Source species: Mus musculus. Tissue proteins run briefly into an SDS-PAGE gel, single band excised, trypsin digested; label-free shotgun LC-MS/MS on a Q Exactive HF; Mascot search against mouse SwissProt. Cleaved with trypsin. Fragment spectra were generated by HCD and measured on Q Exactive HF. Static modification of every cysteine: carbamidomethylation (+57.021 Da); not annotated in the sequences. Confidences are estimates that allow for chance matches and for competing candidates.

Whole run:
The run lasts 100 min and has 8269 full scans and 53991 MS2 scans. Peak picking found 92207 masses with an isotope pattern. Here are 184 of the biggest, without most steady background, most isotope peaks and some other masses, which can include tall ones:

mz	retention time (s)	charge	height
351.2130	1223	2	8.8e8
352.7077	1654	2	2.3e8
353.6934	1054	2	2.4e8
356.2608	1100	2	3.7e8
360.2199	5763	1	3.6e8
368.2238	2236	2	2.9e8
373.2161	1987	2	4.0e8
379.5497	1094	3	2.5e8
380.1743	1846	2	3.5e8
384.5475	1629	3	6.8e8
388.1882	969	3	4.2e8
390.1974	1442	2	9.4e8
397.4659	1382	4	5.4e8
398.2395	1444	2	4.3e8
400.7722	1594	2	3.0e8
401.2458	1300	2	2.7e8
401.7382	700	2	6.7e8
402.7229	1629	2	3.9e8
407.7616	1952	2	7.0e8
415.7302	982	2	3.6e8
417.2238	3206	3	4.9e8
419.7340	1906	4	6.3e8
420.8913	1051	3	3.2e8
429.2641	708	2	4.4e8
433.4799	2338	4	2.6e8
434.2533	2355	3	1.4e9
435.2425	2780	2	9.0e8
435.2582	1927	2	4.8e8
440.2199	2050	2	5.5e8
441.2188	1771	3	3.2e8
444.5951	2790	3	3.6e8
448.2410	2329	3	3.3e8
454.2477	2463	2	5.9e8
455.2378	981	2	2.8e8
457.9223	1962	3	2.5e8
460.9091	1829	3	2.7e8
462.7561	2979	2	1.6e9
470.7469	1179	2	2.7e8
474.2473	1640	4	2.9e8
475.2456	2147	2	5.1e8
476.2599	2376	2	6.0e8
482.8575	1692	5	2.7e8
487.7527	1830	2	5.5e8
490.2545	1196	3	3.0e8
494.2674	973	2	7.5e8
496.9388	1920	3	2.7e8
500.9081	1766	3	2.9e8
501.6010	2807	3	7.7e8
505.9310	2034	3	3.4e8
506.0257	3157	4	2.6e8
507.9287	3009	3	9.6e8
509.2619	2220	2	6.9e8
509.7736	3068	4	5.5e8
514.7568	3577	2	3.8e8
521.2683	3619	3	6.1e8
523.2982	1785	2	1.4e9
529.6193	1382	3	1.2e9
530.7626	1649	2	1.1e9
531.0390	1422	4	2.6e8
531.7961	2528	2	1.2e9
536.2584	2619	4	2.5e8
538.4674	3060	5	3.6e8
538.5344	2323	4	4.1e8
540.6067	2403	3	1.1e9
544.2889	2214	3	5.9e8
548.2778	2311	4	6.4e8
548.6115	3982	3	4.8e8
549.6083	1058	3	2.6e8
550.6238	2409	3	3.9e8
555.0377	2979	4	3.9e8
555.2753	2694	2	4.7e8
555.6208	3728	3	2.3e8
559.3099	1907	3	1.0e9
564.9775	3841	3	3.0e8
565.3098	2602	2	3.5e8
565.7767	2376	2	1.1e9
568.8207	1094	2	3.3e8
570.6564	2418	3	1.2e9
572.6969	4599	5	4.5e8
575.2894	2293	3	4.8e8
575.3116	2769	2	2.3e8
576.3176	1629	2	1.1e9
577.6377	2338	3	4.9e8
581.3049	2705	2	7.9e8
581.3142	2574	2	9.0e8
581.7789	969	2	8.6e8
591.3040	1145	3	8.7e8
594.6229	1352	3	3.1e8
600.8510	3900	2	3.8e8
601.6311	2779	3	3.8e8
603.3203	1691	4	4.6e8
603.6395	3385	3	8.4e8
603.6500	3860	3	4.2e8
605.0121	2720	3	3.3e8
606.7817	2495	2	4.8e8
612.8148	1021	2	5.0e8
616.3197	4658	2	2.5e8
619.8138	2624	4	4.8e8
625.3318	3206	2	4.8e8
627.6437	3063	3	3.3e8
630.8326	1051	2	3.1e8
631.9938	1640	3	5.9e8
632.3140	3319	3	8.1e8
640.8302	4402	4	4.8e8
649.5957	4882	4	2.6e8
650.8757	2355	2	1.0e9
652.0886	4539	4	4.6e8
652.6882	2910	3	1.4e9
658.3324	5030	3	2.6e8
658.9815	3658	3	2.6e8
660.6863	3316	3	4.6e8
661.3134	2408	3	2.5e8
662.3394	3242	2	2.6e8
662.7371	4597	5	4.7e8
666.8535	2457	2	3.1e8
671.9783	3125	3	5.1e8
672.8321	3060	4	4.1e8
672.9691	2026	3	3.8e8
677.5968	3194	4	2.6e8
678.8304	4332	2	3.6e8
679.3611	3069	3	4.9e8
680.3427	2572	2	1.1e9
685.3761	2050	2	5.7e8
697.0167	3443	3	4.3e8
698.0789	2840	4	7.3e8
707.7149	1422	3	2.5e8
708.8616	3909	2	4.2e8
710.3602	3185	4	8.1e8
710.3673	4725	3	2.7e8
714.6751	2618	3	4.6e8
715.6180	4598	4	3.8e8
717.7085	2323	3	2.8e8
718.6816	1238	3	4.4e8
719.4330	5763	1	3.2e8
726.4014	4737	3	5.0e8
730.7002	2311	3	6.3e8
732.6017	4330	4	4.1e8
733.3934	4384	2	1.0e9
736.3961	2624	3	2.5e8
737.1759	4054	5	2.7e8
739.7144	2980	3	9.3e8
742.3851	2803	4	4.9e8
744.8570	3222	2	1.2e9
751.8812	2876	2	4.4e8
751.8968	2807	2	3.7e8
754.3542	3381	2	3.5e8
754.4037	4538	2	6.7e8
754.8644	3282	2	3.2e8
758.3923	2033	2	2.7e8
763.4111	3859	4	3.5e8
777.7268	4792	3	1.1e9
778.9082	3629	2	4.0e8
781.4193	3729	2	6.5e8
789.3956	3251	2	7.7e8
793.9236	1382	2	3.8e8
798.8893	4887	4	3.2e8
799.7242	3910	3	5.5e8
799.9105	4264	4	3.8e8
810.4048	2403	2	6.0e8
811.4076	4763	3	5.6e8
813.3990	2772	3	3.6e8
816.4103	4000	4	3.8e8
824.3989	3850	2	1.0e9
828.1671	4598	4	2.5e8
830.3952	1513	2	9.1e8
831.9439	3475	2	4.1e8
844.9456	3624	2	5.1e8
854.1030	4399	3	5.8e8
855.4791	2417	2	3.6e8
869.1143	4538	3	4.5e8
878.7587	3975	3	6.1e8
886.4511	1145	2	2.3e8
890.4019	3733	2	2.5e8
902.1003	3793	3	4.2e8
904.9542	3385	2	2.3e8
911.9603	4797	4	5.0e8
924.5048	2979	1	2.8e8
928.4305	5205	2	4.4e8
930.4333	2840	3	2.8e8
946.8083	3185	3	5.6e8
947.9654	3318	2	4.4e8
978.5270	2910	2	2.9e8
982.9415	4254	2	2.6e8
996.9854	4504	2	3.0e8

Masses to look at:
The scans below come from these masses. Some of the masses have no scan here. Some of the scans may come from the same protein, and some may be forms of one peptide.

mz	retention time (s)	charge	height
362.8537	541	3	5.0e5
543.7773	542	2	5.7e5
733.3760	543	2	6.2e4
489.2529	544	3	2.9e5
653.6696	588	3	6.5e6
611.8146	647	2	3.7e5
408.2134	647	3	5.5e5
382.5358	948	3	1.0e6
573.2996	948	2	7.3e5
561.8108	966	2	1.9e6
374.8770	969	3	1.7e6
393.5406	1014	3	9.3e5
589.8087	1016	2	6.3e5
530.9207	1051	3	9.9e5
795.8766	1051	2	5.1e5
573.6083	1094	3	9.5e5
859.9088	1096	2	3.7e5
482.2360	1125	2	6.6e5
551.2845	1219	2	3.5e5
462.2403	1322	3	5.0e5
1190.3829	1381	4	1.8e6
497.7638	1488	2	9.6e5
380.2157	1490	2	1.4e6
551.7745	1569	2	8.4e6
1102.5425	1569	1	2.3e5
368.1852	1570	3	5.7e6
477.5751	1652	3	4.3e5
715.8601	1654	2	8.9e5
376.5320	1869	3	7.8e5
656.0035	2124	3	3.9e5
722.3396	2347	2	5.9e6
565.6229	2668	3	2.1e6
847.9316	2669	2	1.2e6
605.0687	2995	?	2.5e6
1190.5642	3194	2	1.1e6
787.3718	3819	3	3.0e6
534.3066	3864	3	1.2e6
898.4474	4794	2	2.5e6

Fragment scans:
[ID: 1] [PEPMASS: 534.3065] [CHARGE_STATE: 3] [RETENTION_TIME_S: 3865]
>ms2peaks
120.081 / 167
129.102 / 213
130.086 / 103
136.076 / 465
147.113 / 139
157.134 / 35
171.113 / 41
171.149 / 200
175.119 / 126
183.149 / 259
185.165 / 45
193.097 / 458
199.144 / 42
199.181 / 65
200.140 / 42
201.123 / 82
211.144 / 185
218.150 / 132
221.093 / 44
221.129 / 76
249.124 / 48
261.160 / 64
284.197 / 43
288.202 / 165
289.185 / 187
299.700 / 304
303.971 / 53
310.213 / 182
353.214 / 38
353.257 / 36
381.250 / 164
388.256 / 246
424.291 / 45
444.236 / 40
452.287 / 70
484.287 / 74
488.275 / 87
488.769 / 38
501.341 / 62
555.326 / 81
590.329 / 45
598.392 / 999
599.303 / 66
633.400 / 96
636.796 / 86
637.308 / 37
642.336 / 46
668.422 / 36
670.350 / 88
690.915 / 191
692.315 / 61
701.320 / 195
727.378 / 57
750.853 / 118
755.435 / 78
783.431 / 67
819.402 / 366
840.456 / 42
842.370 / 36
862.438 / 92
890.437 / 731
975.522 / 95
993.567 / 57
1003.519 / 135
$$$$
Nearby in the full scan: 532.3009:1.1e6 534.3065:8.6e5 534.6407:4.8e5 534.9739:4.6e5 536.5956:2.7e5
Sequence: GYDLRVDAIPIVAAK, probability 0.99
Annotated peaks:
129.102  y1-H2O
130.086  y1-NH3
136.076  Y immonium
147.113  y1
171.113  internal-VA
183.149  internal-IP-CO
193.097  a2
200.140  y2-H2O
201.123  y2-NH3
211.144  internal-IP
218.150  y2
221.093  b2
284.197  internal-IVA
289.185  y3
299.700  y6^2+
310.213  internal-PIV
381.250  internal-PIVA
388.256  y4
452.287  internal-PIVAA
484.287  internal-DLRV
501.341  y5
598.392  y6
633.400  y12^2+
690.915  y13^2+
819.402  b7
862.438  a8
890.437  b8
975.522  a9
1003.519  b9

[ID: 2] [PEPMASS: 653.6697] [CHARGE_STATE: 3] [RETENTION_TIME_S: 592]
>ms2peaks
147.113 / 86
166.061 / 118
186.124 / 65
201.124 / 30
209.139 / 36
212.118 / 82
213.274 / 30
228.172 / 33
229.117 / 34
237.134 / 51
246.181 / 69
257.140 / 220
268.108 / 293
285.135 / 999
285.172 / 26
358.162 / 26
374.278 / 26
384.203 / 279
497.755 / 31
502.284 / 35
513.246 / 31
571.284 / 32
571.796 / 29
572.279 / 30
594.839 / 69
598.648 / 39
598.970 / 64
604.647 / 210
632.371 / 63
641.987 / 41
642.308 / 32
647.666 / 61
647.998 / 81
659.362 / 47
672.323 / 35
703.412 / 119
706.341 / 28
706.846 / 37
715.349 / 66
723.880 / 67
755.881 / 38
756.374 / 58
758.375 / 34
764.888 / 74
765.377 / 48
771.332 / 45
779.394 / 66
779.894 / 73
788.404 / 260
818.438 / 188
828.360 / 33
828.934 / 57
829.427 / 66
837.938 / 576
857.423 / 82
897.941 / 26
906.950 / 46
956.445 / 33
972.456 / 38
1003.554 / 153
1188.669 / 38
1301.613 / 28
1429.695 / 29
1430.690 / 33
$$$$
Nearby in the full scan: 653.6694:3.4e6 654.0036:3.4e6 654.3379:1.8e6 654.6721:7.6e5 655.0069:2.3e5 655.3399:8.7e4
Sequence: SLYS(fo)SNIYKEAWDKVK, probability 0.10; alternatively SLYSS(fo)NIYKEAWDKVK, probability 0.10; alternatively S(fo)LYSSNIYKEAWDKVK, probability 0.05; alternatively something else, probability 0.75
Positional isomers that this scan does not fully resolve.
Annotated peaks for the first candidate:
147.113  y1
201.124  b2
228.172  y2-H2O
246.181  y2
374.278  y3
502.284  y8^2+
647.666  precursor-H2O^3+
647.998  precursor-NH3^3+
857.423  b14^2+
897.941  b15-H2O^2+
906.950  b15^2+
956.445  b8
1003.554  y8

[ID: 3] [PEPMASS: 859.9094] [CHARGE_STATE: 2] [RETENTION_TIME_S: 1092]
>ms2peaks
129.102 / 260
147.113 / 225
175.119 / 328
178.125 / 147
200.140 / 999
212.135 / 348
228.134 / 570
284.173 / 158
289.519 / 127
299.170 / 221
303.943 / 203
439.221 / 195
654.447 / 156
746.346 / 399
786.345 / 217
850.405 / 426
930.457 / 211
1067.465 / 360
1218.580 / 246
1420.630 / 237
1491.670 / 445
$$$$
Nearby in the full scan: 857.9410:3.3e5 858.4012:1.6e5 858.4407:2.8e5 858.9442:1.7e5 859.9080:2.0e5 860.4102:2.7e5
Sequence: NIASDCKYKEAYEK, probability 0.90
Annotated peaks:
129.102  y1-H2O
147.113  y1
200.140  a2
228.134  b2
299.170  b3
439.221  y3
746.346  y12^2+
930.457  y7
1218.580  y9
1420.630  y11
1491.670  y12

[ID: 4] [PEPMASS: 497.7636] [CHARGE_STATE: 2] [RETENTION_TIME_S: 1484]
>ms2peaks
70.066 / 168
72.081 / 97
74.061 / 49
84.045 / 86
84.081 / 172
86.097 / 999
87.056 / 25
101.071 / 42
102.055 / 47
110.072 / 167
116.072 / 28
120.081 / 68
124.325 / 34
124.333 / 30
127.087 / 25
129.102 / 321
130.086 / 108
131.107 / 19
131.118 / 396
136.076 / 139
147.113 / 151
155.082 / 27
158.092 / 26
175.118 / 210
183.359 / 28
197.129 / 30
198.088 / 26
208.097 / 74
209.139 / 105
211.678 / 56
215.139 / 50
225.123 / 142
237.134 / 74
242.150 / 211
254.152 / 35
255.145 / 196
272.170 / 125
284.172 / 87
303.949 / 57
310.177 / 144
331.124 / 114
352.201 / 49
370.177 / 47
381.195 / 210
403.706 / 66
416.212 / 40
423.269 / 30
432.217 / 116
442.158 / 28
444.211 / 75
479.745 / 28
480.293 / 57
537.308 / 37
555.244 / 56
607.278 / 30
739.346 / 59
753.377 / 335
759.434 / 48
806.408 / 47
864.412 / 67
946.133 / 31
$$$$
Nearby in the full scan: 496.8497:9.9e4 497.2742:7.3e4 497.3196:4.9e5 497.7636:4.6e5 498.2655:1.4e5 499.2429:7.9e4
Sequence: LQSENLYK, probability 0.99
Annotated peaks:
84.045  E-H2O immonium
84.081  K-NH3 immonium
86.097  L/I immonium
87.056  N immonium
101.071  Q immonium
102.055  E immonium
129.102  y1-H2O
130.086  y1-NH3
136.076  Y immonium
147.113  y1
225.123  b2-NH3
242.150  b2
310.177  y2
331.124  internal-SEN
423.269  y3
432.217  y7-H2O^2+
444.211  internal-SENL
537.308  y4
555.244  b5-NH3
753.377  y6
864.412  y7-NH3

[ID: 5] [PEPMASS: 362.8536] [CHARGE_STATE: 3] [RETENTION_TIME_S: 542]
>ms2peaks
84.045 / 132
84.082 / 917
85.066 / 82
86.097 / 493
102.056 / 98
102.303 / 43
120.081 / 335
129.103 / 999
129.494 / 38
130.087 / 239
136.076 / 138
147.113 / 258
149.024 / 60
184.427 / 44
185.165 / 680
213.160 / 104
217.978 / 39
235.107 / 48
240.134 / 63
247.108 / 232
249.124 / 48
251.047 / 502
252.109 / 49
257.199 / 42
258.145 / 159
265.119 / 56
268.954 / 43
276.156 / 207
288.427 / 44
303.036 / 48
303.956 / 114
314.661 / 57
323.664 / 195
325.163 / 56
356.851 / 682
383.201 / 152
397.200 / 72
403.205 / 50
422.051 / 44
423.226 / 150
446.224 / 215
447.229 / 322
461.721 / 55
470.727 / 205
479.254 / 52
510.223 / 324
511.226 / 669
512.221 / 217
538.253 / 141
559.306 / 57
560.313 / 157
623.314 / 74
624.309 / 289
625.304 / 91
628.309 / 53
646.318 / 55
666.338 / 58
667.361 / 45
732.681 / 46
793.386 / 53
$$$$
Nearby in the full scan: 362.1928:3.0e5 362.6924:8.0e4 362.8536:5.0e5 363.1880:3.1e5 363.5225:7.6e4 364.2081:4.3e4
Sequence: EYKKDFEK, probability 0.99
Annotated peaks:
84.045  E-H2O immonium
84.082  K-NH3 immonium
102.056  a1
120.081  F immonium
129.103  y1-H2O
130.087  y1-NH3
136.076  Y immonium
147.113  y1
258.145  y2-H2O
265.119  a2
276.156  y2
323.664  b5-H2O^2+
325.163  y5-NH3^2+
356.851  precursor-H2O^3+
397.200  b6-H2O^2+
403.205  b3-H2O
423.226  y3
461.721  b7-H2O^2+
470.727  b7^2+
479.254  y7^2+
538.253  y4
646.318  b5-H2O
666.338  y5
793.386  b6-H2O

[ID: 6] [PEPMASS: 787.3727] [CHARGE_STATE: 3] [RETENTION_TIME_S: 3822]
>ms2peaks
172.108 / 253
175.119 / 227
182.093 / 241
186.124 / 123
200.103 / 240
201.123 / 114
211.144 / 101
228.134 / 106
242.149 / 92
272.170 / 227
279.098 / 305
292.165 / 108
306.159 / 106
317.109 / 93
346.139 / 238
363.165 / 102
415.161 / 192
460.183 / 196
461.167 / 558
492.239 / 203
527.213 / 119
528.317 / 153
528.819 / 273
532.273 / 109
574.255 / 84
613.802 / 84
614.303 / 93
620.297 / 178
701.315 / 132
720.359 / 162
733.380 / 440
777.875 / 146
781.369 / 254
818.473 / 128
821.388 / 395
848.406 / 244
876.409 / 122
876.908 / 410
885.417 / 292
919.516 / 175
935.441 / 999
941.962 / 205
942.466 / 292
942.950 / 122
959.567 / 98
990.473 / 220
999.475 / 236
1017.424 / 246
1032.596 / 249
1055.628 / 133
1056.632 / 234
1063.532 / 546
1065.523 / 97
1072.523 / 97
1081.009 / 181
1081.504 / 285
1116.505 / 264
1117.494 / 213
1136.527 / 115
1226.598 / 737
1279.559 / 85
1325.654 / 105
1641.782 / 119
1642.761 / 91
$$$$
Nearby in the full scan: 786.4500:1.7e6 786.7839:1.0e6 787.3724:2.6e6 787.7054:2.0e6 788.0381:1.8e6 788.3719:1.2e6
Sequence: QAYDLQSDNVYKSDLQWMR, probability 0.99
Annotated peaks:
172.108  a2
175.119  y1
182.093  b2-H2O
200.103  b2
242.149  internal-LQ
279.098  internal-YD
292.165  internal-YK
306.159  y2
317.109  internal-SDN
346.139  b3-NH3
363.165  b3
460.183  b4-H2O
461.167  b4-NH3
492.239  y3
532.273  y8^2+
574.255  b5-NH3
613.802  y9^2+
614.303  y9^2+ isotope
620.297  y4
701.315  b6-H2O
720.359  y11^2+
733.380  y5
777.875  y12^2+
781.369  precursor-H2O^3+
821.388  y13^2+
848.406  y6
876.409  y14-H2O^2+
876.908  y14-NH3^2+
885.417  y14^2+
935.441  y7
941.962  y15^2+
942.466  y15^2+ isotope
990.473  y16-H2O^2+
999.475  y16^2+
1017.424  b9-H2O
1063.532  y8
1081.009  y17^2+
1081.504  y17^2+ isotope
1117.494  b10-NH3
1226.598  y9
1279.559  b11-H2O
1325.654  y10
1641.782  y13

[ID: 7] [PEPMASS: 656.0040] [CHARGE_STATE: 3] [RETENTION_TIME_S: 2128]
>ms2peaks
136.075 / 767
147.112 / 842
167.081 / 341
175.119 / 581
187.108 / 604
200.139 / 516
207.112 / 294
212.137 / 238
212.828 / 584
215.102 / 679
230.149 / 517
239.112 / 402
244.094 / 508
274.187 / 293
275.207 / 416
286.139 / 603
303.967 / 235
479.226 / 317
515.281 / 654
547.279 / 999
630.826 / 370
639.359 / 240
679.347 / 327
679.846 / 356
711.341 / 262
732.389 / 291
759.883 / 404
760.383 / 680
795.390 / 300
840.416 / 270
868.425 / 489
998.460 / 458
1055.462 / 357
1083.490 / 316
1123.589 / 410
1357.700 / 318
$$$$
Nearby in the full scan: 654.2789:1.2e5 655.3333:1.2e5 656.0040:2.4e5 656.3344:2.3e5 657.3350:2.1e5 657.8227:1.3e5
Sequence: TKYNTPHDMFDVVAAKK isolated at M+1, probability 0.90
Annotated peaks:
136.075  Y immonium
147.112  y1
212.137  b2-H2O
230.149  b2
275.207  y2
479.226  b8^2+
630.826  y11^2+
679.347  y12^2+
679.846  y12^2+ isotope
868.425  y15^2+
1123.589  y10
1357.700  y12

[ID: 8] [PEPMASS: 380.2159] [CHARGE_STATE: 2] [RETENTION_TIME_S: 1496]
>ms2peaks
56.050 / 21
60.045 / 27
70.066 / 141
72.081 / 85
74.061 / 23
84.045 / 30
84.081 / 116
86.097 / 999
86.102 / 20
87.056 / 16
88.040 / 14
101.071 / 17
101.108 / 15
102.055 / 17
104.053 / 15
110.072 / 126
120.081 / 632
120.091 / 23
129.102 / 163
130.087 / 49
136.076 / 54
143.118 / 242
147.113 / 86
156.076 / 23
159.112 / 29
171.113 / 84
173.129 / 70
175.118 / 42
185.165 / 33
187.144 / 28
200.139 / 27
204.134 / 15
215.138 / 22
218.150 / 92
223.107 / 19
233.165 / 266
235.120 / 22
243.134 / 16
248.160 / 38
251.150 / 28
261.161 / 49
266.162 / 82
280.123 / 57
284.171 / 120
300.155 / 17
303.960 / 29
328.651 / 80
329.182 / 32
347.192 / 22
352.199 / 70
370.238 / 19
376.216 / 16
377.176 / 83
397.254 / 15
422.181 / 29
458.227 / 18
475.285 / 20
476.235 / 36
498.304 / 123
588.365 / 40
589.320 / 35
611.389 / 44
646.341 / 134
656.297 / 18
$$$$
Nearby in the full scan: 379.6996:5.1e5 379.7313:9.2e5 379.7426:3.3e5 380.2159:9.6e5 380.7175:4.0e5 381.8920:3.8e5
Sequence: LGLEEAK, probability 0.99
Annotated peaks:
84.045  E-H2O immonium
84.081  K-NH3 immonium
86.097  L/I immonium
101.108  K immonium
102.055  E immonium
129.102  y1-H2O
130.087  y1-NH3
143.118  a2
147.113  y1
171.113  b2
200.139  y2-H2O
218.150  y2
300.155  internal-GLE
329.182  y3-H2O
347.192  y3
458.227  y4-H2O
476.235  y4
589.320  y5
646.341  y6

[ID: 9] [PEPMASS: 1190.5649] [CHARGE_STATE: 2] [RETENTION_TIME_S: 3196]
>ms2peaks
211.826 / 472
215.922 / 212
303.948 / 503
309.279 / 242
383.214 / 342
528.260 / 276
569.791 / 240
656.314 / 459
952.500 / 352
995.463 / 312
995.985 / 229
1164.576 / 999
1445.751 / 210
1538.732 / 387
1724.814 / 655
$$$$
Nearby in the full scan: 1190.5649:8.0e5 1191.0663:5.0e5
Sequence: NYLHQWTCLPDQNDVIHAR, probability 0.90
Annotated peaks:
383.214  y3
528.260  b4
656.314  b5
952.500  y8
995.463  y16^2+
1164.576  y10
1538.732  y13
1724.814  y14

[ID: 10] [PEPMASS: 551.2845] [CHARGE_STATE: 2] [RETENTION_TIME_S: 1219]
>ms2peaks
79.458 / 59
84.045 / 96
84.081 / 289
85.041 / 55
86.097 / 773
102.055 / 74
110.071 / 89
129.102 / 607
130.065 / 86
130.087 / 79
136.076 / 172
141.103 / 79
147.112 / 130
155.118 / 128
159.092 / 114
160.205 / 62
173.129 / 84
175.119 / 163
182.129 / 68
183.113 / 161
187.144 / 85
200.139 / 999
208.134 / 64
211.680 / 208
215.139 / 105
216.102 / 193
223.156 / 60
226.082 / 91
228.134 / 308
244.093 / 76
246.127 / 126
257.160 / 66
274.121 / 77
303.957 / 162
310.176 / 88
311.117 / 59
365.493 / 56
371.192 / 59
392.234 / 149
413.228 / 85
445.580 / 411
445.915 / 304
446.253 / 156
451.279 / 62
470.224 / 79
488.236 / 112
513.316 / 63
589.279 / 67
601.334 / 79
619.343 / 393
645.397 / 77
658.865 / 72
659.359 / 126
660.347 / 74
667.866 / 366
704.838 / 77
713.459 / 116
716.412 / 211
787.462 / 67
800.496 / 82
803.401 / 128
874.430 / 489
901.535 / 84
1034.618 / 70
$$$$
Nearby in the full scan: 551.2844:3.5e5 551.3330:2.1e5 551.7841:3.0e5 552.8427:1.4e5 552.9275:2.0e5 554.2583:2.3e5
Sequence: NIASDYKYK, probability 0.99
Annotated peaks:
84.081  K-NH3 immonium
86.097  L/I immonium
129.102  y1-H2O
130.087  y1-NH3
136.076  Y immonium
147.112  y1
200.139  a2
228.134  b2
310.176  y2
601.334  y4
874.430  y7

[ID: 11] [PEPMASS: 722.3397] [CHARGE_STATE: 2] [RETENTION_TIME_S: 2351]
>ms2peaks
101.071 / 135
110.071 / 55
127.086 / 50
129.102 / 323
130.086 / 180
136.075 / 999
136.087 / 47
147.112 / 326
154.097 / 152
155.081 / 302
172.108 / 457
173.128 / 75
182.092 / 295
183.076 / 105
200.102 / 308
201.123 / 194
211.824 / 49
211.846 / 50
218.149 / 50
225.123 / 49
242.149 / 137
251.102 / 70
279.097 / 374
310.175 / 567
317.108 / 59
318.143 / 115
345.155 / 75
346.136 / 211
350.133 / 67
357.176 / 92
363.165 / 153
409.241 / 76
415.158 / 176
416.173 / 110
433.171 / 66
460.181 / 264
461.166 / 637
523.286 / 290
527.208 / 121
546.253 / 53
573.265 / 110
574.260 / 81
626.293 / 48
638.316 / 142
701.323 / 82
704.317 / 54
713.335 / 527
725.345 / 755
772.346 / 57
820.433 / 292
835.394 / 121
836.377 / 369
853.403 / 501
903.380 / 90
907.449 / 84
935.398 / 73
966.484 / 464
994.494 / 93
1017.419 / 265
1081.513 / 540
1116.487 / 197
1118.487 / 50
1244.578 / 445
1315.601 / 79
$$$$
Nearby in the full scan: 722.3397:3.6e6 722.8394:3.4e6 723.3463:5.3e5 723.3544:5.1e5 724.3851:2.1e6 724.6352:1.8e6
Compared with scan 6, the neutral mass is about 916.43 Da lighter. The peaks in common include scan 6's b2 and b3. Moved by the same mass: that scan's y9 to 310.175 (y2 here), y13 to 725.345 (y6 here).
Sequence: QAYDLQSDNVYK, probability 0.99
Annotated peaks:
101.071  a1
129.102  y1-H2O
130.086  y1-NH3
136.075  Y immonium
147.112  y1
172.108  a2
182.092  b2-H2O
183.076  b2-NH3
200.102  b2
242.149  internal-LQ
251.102  internal-YD-CO
279.097  internal-YD
310.175  y2
317.108  internal-SDN
345.155  b3-H2O
346.136  b3-NH3
350.133  internal-AYD
357.176  internal-DLQ
363.165  b3
409.241  y3
416.173  internal-SDNV
460.181  b4-H2O
461.166  b4-NH3
523.286  y4
573.265  b5-H2O
638.316  y5
701.323  b6-H2O
713.335  precursor-H2O^2+
725.345  y6
835.394  y7-H2O
836.377  y7-NH3
853.403  y7
903.380  b8-H2O
966.484  y8
1017.419  b9-H2O
1081.513  y9
1116.487  b10-H2O
1244.578  y10
1315.601  y11

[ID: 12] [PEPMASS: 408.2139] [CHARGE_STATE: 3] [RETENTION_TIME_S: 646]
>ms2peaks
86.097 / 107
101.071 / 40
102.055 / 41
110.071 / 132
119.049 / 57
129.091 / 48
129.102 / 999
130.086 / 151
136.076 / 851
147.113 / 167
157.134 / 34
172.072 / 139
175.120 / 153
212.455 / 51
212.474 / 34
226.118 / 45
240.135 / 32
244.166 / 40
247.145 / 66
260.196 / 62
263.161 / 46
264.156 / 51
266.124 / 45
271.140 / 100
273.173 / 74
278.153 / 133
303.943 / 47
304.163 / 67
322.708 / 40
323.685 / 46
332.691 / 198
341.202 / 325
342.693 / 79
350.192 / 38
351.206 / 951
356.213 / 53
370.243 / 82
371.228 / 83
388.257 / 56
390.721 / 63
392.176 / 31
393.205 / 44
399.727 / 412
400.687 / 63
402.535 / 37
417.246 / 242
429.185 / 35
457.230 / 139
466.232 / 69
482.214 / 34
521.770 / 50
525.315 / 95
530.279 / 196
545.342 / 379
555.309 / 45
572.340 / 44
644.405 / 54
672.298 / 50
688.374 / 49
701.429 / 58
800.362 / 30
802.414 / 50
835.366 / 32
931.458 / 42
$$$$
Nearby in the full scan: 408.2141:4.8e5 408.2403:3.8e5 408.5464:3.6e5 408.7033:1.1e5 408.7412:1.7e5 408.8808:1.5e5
Sequence: YKENYHQIK, probability 0.99
Annotated peaks:
86.097  L/I immonium
101.071  Q immonium
102.055  E immonium
110.071  H immonium
129.102  y1-H2O
130.086  y1-NH3
136.076  Y immonium
147.113  y1
260.196  y2
263.161  y4^2+
370.243  y3-H2O
371.228  y3-NH3
388.257  y3
393.205  y6-NH3^2+
402.535  precursor-NH3^3+
429.185  internal-YHQ
457.230  y7-H2O^2+
466.232  y7^2+
482.214  b7^2+
521.770  y8-NH3^2+
525.315  y4
530.279  y8^2+
688.374  y5
802.414  y6
835.366  b6
931.458  y7
Probable co-eluting peptide: NGVKIER [z=2] - b2 172.072, y1 175.120, b3 271.140, y3 417.246, y5 644.405, y6 701.429

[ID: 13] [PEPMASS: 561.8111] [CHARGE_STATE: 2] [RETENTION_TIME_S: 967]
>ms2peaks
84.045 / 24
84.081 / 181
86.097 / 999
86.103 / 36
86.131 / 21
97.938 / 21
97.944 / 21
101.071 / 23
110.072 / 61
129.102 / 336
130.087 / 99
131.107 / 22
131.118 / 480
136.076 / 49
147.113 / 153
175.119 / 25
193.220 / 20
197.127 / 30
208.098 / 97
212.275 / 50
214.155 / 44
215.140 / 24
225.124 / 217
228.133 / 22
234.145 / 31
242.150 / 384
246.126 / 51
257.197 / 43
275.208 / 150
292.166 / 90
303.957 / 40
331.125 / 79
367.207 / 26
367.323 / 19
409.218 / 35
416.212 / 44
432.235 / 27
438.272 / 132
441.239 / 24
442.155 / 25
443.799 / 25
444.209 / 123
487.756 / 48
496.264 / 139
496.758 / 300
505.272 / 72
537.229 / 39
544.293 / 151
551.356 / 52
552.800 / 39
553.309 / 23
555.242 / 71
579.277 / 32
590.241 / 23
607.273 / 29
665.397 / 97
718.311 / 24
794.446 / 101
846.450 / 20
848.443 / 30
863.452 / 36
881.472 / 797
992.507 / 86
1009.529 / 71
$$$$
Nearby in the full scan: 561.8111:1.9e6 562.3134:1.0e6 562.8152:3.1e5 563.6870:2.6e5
Relative to scan 4, the neutral mass is about 128.10 Da heavier. Recurring here: that scan's b2 and y1. Moved by the same mass: that scan's y2 to 438.272 (y3 here), y3 to 551.356 (y4 here), y4 to 665.397 (y5 here), y6 to 881.472 (y7 here).
Sequence: LQSENLYKK, probability 0.99
Annotated peaks:
84.045  E-H2O immonium
84.081  K-NH3 immonium
86.097  L/I immonium
101.071  Q immonium
129.102  y1-H2O
130.087  y1-NH3
136.076  Y immonium
147.113  y1
214.155  a2
225.124  b2-NH3
228.133  internal-NL
242.150  b2
257.197  y2-H2O
275.208  y2
292.166  internal-YK
331.125  internal-SEN
432.235  y7-H2O^2+
438.272  y3
441.239  y7^2+
444.209  internal-SENL
496.264  y8-H2O^2+
496.758  y8-NH3^2+
505.272  y8^2+
551.356  y4
552.800  precursor-H2O^2+
555.242  b5-NH3
665.397  y5
794.446  y6
863.452  y7-H2O
881.472  y7
992.507  y8-NH3
1009.529  y8

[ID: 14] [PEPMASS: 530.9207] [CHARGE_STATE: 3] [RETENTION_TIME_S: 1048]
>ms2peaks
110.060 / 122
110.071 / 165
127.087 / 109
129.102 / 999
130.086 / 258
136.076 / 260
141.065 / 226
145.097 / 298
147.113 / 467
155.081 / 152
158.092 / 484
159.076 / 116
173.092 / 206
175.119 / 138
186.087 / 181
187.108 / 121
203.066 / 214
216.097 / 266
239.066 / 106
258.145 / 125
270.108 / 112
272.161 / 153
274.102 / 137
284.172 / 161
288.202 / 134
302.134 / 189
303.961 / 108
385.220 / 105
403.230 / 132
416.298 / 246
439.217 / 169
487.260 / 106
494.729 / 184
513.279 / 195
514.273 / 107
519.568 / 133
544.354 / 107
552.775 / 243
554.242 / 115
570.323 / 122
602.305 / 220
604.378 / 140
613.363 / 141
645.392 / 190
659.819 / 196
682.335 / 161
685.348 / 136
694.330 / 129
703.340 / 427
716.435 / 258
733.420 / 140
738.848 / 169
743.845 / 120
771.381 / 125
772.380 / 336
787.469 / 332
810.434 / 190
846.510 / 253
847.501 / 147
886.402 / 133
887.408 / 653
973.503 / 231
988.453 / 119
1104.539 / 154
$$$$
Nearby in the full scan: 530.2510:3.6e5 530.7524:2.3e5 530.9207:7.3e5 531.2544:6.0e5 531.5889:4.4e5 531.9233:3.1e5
Sequence: NASDVMYKKDYEK, probability 0.99
Annotated peaks:
129.102  y1-H2O
130.086  y1-NH3
136.076  Y immonium
147.113  y1
158.092  a2
186.087  b2
258.145  y2-H2O
274.102  internal-ASD
302.134  internal-SDV
439.217  y3
487.260  y7^2+
552.775  y8^2+
554.242  y4
602.305  y9^2+
659.819  y10^2+
682.335  y5
694.330  y11-H2O^2+
703.340  y11^2+
738.848  y12^2+
810.434  y6
973.503  y7
1104.539  y8

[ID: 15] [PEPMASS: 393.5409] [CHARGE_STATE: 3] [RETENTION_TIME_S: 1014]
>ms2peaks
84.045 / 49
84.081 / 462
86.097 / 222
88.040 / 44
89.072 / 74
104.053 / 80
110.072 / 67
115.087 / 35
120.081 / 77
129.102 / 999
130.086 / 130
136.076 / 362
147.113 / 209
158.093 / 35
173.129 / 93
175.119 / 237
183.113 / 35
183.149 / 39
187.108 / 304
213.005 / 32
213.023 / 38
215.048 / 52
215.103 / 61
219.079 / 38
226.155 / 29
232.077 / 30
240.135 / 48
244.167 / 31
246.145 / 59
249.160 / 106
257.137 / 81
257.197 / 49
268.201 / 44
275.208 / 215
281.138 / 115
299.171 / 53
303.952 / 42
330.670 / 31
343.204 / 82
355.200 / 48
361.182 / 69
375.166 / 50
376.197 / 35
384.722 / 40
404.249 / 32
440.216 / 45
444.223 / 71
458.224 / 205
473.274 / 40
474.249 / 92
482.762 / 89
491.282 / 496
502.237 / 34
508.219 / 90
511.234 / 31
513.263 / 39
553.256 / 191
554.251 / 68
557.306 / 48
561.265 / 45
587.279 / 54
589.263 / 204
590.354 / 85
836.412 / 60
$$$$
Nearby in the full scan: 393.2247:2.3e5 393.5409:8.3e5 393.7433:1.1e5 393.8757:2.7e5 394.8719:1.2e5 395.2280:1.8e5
Sequence: DVKDMVSEKK, probability 0.99
Annotated peaks:
84.045  E-H2O immonium
84.081  K-NH3 immonium
88.040  a1
104.053  M immonium
129.102  y1-H2O
130.086  y1-NH3
147.113  y1
187.108  a2
215.103  b2
246.145  y4^2+
257.197  y2-H2O
275.208  y2
355.200  y9^3+
404.249  y3
440.216  b4-H2O
458.224  b4
473.274  y4-H2O
474.249  y4-NH3
482.762  y8^2+
491.282  y4
589.263  b5
590.354  y5
836.412  y7

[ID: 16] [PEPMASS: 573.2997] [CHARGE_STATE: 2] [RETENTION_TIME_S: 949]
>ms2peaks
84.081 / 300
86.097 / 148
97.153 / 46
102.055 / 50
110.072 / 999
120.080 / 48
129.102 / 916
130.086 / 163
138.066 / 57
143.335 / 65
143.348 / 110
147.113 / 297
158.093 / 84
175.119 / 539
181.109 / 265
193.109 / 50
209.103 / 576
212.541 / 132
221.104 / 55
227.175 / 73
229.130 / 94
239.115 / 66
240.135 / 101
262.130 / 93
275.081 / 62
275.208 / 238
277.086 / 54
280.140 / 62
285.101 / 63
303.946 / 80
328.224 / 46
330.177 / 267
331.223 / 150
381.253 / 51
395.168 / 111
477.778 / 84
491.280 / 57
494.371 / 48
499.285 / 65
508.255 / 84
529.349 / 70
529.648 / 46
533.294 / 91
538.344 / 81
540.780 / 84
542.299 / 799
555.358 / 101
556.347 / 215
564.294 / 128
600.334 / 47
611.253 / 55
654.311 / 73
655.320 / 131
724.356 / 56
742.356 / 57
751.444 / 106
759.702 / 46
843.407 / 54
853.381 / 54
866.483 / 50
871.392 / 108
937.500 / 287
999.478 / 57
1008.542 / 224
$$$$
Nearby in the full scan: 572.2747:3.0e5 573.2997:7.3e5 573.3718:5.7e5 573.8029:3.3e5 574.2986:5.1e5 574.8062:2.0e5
Sequence: HAADIFSEKK, probability 0.99
Annotated peaks:
84.081  K-NH3 immonium
86.097  L/I immonium
102.055  E immonium
110.072  H immonium
120.080  F immonium
129.102  y1-H2O
130.086  y1-NH3
147.113  y1
181.109  a2
209.103  b2
262.130  b3-H2O
275.208  y2
280.140  b3
395.168  b4
491.280  y4
508.255  b5
564.294  precursor-H2O^2+
655.320  b6
742.356  b7
751.444  y6
853.381  b8-H2O
871.392  b8
937.500  y8
999.478  b9
1008.542  y9

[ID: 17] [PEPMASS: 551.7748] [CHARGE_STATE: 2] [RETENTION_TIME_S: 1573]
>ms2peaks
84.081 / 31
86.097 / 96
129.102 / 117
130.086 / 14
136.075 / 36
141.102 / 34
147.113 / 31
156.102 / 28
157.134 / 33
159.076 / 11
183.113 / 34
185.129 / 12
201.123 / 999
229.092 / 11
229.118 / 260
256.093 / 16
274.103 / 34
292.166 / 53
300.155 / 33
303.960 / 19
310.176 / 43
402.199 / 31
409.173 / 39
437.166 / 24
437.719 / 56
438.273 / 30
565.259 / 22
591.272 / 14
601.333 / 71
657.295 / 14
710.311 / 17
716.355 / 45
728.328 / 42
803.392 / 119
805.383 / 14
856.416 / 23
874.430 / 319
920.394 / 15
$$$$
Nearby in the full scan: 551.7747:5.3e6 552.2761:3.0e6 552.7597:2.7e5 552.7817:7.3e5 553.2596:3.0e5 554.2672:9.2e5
Sequence: DIASDYKYK, probability 0.99
Annotated peaks:
84.081  K-NH3 immonium
86.097  L/I immonium
129.102  y1-H2O
130.086  y1-NH3
136.075  Y immonium
147.113  y1
157.134  internal-IA-CO
159.076  internal-AS
185.129  internal-IA
201.123  a2
229.118  b2
256.093  internal-ASD-H2O
274.103  internal-ASD
292.166  y2-H2O
300.155  b3
310.176  y2
402.199  y6^2+
437.166  internal-ASDY
437.719  y7^2+
438.273  y3
601.333  y4
716.355  y5
803.392  y6
856.416  y7-H2O
874.430  y7

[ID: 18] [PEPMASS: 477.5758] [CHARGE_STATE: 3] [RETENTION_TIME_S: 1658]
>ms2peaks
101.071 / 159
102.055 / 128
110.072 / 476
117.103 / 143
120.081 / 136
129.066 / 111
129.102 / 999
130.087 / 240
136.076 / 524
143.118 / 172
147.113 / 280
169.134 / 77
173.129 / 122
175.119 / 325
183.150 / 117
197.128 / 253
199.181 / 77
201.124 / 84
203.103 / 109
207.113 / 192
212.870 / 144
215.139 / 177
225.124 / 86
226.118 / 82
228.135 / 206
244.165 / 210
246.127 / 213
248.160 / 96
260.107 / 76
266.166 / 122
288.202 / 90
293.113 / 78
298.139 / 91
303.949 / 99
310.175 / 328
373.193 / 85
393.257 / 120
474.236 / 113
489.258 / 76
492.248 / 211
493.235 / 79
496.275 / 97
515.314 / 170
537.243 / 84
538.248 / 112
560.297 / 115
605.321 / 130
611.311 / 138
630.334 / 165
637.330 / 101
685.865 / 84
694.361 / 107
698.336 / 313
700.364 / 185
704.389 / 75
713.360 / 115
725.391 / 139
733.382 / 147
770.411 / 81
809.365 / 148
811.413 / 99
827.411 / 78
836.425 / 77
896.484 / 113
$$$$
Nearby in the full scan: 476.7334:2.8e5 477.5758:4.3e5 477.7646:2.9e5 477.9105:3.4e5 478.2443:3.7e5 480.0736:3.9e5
Sequence: KAYELQSDSVYK, probability 0.99
Annotated peaks:
101.071  Q immonium
102.055  E immonium
129.102  y1-H2O
130.087  y1-NH3
136.076  Y immonium
147.113  y1
310.175  y2
474.236  b4-H2O
492.248  b4
496.275  y4
605.321  b5
611.311  y5
698.336  y6
733.382  b6
809.365  y7-NH3

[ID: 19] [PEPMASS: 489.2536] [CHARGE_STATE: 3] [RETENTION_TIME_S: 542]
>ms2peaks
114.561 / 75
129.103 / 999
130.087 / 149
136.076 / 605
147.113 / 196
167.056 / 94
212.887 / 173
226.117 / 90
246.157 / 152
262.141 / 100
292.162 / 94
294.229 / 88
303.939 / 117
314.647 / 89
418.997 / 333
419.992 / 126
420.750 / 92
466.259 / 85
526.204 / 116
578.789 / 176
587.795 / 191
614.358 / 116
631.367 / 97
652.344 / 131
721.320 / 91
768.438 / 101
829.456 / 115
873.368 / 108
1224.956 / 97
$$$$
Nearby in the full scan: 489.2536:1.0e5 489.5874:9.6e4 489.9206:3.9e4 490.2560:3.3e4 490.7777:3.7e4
Relative to scan 12, the neutral mass is about 243.12 Da heavier. The peaks in common include scan 12's y1. Moved by the same mass, divided by the ion's charge: that scan's y3 to 631.367 (y5 here), y4 to 768.438 (y6 here), y7^2+ to 587.795 (y9^2+ here).
Sequence: YKENYHQIKDK, probability 0.99
Annotated peaks:
129.103  y1-H2O
130.087  y1-NH3
136.076  Y immonium
147.113  y1
262.141  y2
292.162  b2
466.259  y7^2+
578.789  y9-H2O^2+
587.795  y9^2+
614.358  y5-NH3
631.367  y5
768.438  y6

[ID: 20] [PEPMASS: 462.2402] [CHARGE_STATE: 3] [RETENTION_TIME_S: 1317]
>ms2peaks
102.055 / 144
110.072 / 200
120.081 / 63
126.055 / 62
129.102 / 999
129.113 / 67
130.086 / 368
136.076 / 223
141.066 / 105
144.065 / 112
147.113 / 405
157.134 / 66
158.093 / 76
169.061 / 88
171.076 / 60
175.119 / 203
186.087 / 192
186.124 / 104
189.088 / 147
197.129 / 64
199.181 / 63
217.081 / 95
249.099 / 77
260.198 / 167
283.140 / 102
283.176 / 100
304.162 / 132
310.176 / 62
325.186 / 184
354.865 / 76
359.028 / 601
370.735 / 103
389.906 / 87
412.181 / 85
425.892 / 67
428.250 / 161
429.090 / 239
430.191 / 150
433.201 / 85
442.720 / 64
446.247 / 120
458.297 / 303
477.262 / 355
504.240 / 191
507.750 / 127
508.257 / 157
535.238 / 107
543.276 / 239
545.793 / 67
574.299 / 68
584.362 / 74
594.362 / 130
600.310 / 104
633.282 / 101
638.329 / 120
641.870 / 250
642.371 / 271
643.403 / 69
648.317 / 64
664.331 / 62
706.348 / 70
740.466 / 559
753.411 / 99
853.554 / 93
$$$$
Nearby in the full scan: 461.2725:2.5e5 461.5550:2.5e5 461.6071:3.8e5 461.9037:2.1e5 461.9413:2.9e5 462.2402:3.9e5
Sequence: ANAINM(ox)SDKLYK isolated at M+1, probability 0.70; alternatively something else, probability 0.30
Annotated peaks:
129.102  y1-H2O
130.086  y1-NH3
136.076  Y immonium
147.113  y1
158.093  a2
169.061  b2-NH3
186.087  b2
310.176  y2
507.750  y8^2+
648.317  y11-NH3^2+
753.411  y6

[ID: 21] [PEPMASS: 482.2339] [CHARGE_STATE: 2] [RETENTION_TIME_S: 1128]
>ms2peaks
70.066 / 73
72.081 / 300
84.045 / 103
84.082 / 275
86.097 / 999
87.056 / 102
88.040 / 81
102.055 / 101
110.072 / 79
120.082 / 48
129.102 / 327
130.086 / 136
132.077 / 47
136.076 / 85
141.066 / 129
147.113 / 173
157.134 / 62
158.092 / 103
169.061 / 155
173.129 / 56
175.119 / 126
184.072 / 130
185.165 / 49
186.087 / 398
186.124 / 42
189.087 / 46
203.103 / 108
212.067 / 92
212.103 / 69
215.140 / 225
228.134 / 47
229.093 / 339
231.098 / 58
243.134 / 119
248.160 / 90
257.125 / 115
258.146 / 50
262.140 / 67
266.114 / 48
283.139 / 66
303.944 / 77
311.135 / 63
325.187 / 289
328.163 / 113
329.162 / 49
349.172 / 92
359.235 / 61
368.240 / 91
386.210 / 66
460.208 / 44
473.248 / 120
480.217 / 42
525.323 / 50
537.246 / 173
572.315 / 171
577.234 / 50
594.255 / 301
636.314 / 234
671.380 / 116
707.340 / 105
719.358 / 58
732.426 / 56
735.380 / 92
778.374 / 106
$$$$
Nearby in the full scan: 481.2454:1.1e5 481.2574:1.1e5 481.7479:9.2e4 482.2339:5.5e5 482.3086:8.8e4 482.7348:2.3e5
Sequence: ANAINMSDK, probability 0.99
Annotated peaks:
84.082  K-NH3 immonium
86.097  L/I immonium
87.056  N immonium
88.040  D immonium
129.102  y1-H2O
130.086  y1-NH3
147.113  y1
158.092  a2
169.061  b2-NH3
186.087  b2
257.125  b3
262.140  y2
349.172  y3
480.217  y4
577.234  y5-NH3
594.255  y5
707.340  y6
778.374  y7

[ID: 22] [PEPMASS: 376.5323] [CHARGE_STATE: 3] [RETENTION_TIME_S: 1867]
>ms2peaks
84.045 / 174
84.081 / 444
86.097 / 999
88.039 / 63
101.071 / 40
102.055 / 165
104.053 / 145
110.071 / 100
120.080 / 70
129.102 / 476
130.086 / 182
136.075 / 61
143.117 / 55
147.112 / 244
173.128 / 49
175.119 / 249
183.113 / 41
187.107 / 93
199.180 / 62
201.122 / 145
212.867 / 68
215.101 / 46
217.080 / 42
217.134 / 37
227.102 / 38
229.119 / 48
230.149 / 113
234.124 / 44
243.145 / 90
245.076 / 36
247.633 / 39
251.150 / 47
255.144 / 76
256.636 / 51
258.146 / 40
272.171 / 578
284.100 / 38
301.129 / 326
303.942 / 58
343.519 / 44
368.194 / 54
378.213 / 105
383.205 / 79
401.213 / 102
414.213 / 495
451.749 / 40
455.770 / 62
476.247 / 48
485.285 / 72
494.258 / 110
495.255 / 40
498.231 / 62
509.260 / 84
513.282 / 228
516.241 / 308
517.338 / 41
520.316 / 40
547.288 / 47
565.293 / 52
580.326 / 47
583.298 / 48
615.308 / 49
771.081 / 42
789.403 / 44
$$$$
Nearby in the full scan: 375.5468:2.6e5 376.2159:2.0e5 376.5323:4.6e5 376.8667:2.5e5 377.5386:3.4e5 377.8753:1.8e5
Sequence: YHLVVDEPR, probability 0.99
Annotated peaks:
84.045  E-H2O immonium
86.097  L/I immonium
88.039  D immonium
102.055  E immonium
110.071  H immonium
136.075  Y immonium
175.119  y1
187.107  internal-VD-CO
215.101  internal-VD
217.080  internal-DE-CO
227.102  internal-EP
245.076  internal-DE
251.150  internal-HL
255.144  y2-NH3
272.171  y2
301.129  b2
383.205  y3-H2O
401.213  y3
414.213  b3
485.285  a4
498.231  y4-H2O
513.282  b4
516.241  y4
615.308  y5

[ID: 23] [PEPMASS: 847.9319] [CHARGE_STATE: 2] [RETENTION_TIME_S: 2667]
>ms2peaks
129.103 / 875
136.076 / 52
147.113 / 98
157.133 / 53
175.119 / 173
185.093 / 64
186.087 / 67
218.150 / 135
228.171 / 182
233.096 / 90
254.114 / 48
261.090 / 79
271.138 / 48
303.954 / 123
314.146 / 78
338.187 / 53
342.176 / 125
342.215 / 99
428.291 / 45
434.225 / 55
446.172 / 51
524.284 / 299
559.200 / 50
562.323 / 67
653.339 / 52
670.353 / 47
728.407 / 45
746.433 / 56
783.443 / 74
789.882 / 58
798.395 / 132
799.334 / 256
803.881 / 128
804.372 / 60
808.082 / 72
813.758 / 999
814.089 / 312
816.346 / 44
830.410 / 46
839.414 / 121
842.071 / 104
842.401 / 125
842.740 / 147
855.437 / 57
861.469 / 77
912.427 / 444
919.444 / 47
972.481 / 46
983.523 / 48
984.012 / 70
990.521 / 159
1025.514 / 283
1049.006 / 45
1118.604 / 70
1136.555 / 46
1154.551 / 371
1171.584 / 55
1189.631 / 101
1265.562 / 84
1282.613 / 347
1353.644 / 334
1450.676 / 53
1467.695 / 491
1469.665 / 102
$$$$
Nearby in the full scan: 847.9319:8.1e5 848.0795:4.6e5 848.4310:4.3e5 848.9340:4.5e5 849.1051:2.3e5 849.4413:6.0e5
Sequence: VKNAQEILCDSVYR, probability 0.99
Annotated peaks:
136.076  Y immonium
175.119  y1
186.087  internal-NA
228.171  b2
314.146  internal-NAQ
338.187  y2
342.215  b3
524.284  y4
670.353  b6
783.443  b7
789.882  y13-NH3^2+
798.395  y13^2+
799.334  y6
839.414  precursor-NH3^2+
912.427  y7
1025.514  y8
1136.555  y9-H2O
1154.551  y9
1171.584  b10
1282.613  y10
1353.644  y11
1450.676  y12-NH3
1467.695  y12

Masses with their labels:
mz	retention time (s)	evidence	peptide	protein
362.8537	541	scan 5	EYKKDFEK	Neb
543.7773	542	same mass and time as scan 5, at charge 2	EYKKDFEK	Neb
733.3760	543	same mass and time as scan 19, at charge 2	YKENYHQIKDK	Neb
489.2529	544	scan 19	YKENYHQIKDK	Neb
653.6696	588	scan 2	SLYS(fo)SNIYKEAWDKVK (only a guess)	Neb, if the peptide is right
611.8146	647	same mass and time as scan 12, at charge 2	YKENYHQIK	Neb
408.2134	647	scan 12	YKENYHQIK	Neb
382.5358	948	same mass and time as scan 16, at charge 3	HAADIFSEKK	Neb
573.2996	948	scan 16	HAADIFSEKK	Neb
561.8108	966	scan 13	LQSENLYKK	Neb
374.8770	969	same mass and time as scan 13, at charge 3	LQSENLYKK	Neb
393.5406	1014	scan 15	DVKDMVSEKK	Neb
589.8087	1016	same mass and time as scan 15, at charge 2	DVKDMVSEKK	Neb
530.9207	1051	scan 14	NASDVMYKKDYEK	Neb
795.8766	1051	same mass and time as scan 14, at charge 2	NASDVMYKKDYEK	Neb
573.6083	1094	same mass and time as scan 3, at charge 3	NIASDCKYKEAYEK	Neb
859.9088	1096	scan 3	NIASDCKYKEAYEK	Neb
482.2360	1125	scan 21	ANAINMSDK	Neb
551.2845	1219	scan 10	NIASDYKYK	Neb
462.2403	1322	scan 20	ANAINM(ox)SDKLYK isolated at M+1 (uncertain)	Neb, if the peptide is right
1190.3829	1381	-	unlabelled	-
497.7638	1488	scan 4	LQSENLYK	Neb
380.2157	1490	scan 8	LGLEEAK	Neb
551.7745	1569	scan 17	DIASDYKYK	Neb
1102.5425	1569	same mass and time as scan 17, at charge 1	DIASDYKYK	Neb
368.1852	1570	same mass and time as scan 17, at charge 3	DIASDYKYK	Neb
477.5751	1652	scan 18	KAYELQSDSVYK	Neb
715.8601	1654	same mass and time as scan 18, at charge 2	KAYELQSDSVYK	Neb
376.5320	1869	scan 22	YHLVVDEPR	Neb
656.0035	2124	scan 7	TKYNTPHDMFDVVAAKK isolated at M+1	Neb
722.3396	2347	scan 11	QAYDLQSDNVYK	Neb
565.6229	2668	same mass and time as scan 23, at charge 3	VKNAQEILCDSVYR	Neb
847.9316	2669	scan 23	VKNAQEILCDSVYR	Neb
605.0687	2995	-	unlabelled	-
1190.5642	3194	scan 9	NYLHQWTCLPDQNDVIHAR	Neb
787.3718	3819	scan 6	QAYDLQSDNVYKSDLQWMR	Neb
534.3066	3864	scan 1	GYDLRVDAIPIVAAK	Neb
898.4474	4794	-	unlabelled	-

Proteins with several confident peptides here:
- Scans 1, 3, 4, 5, 6, 7, 8, 9, 10, 11, 12, 13, 14, 15, 16, 17, 18, 19, 21, 22 and 23: 21 peptides of Nebulin (Neb, A0A571BF58). These scans cover residues 586-598, 1130-1146, 1320-1328, 1564-1577, 1808-1816, 2013-2021, 2340-2347, 2621-2651, 2755-2761, 3126-3144, 3250-3264, 4098-4109, 4617-4630, 4861-4870, 5393-5403, 5668-5676, 5945-5954 and 6141-6149 of its 7523 residues. Scans 2 and 20 may belong here too.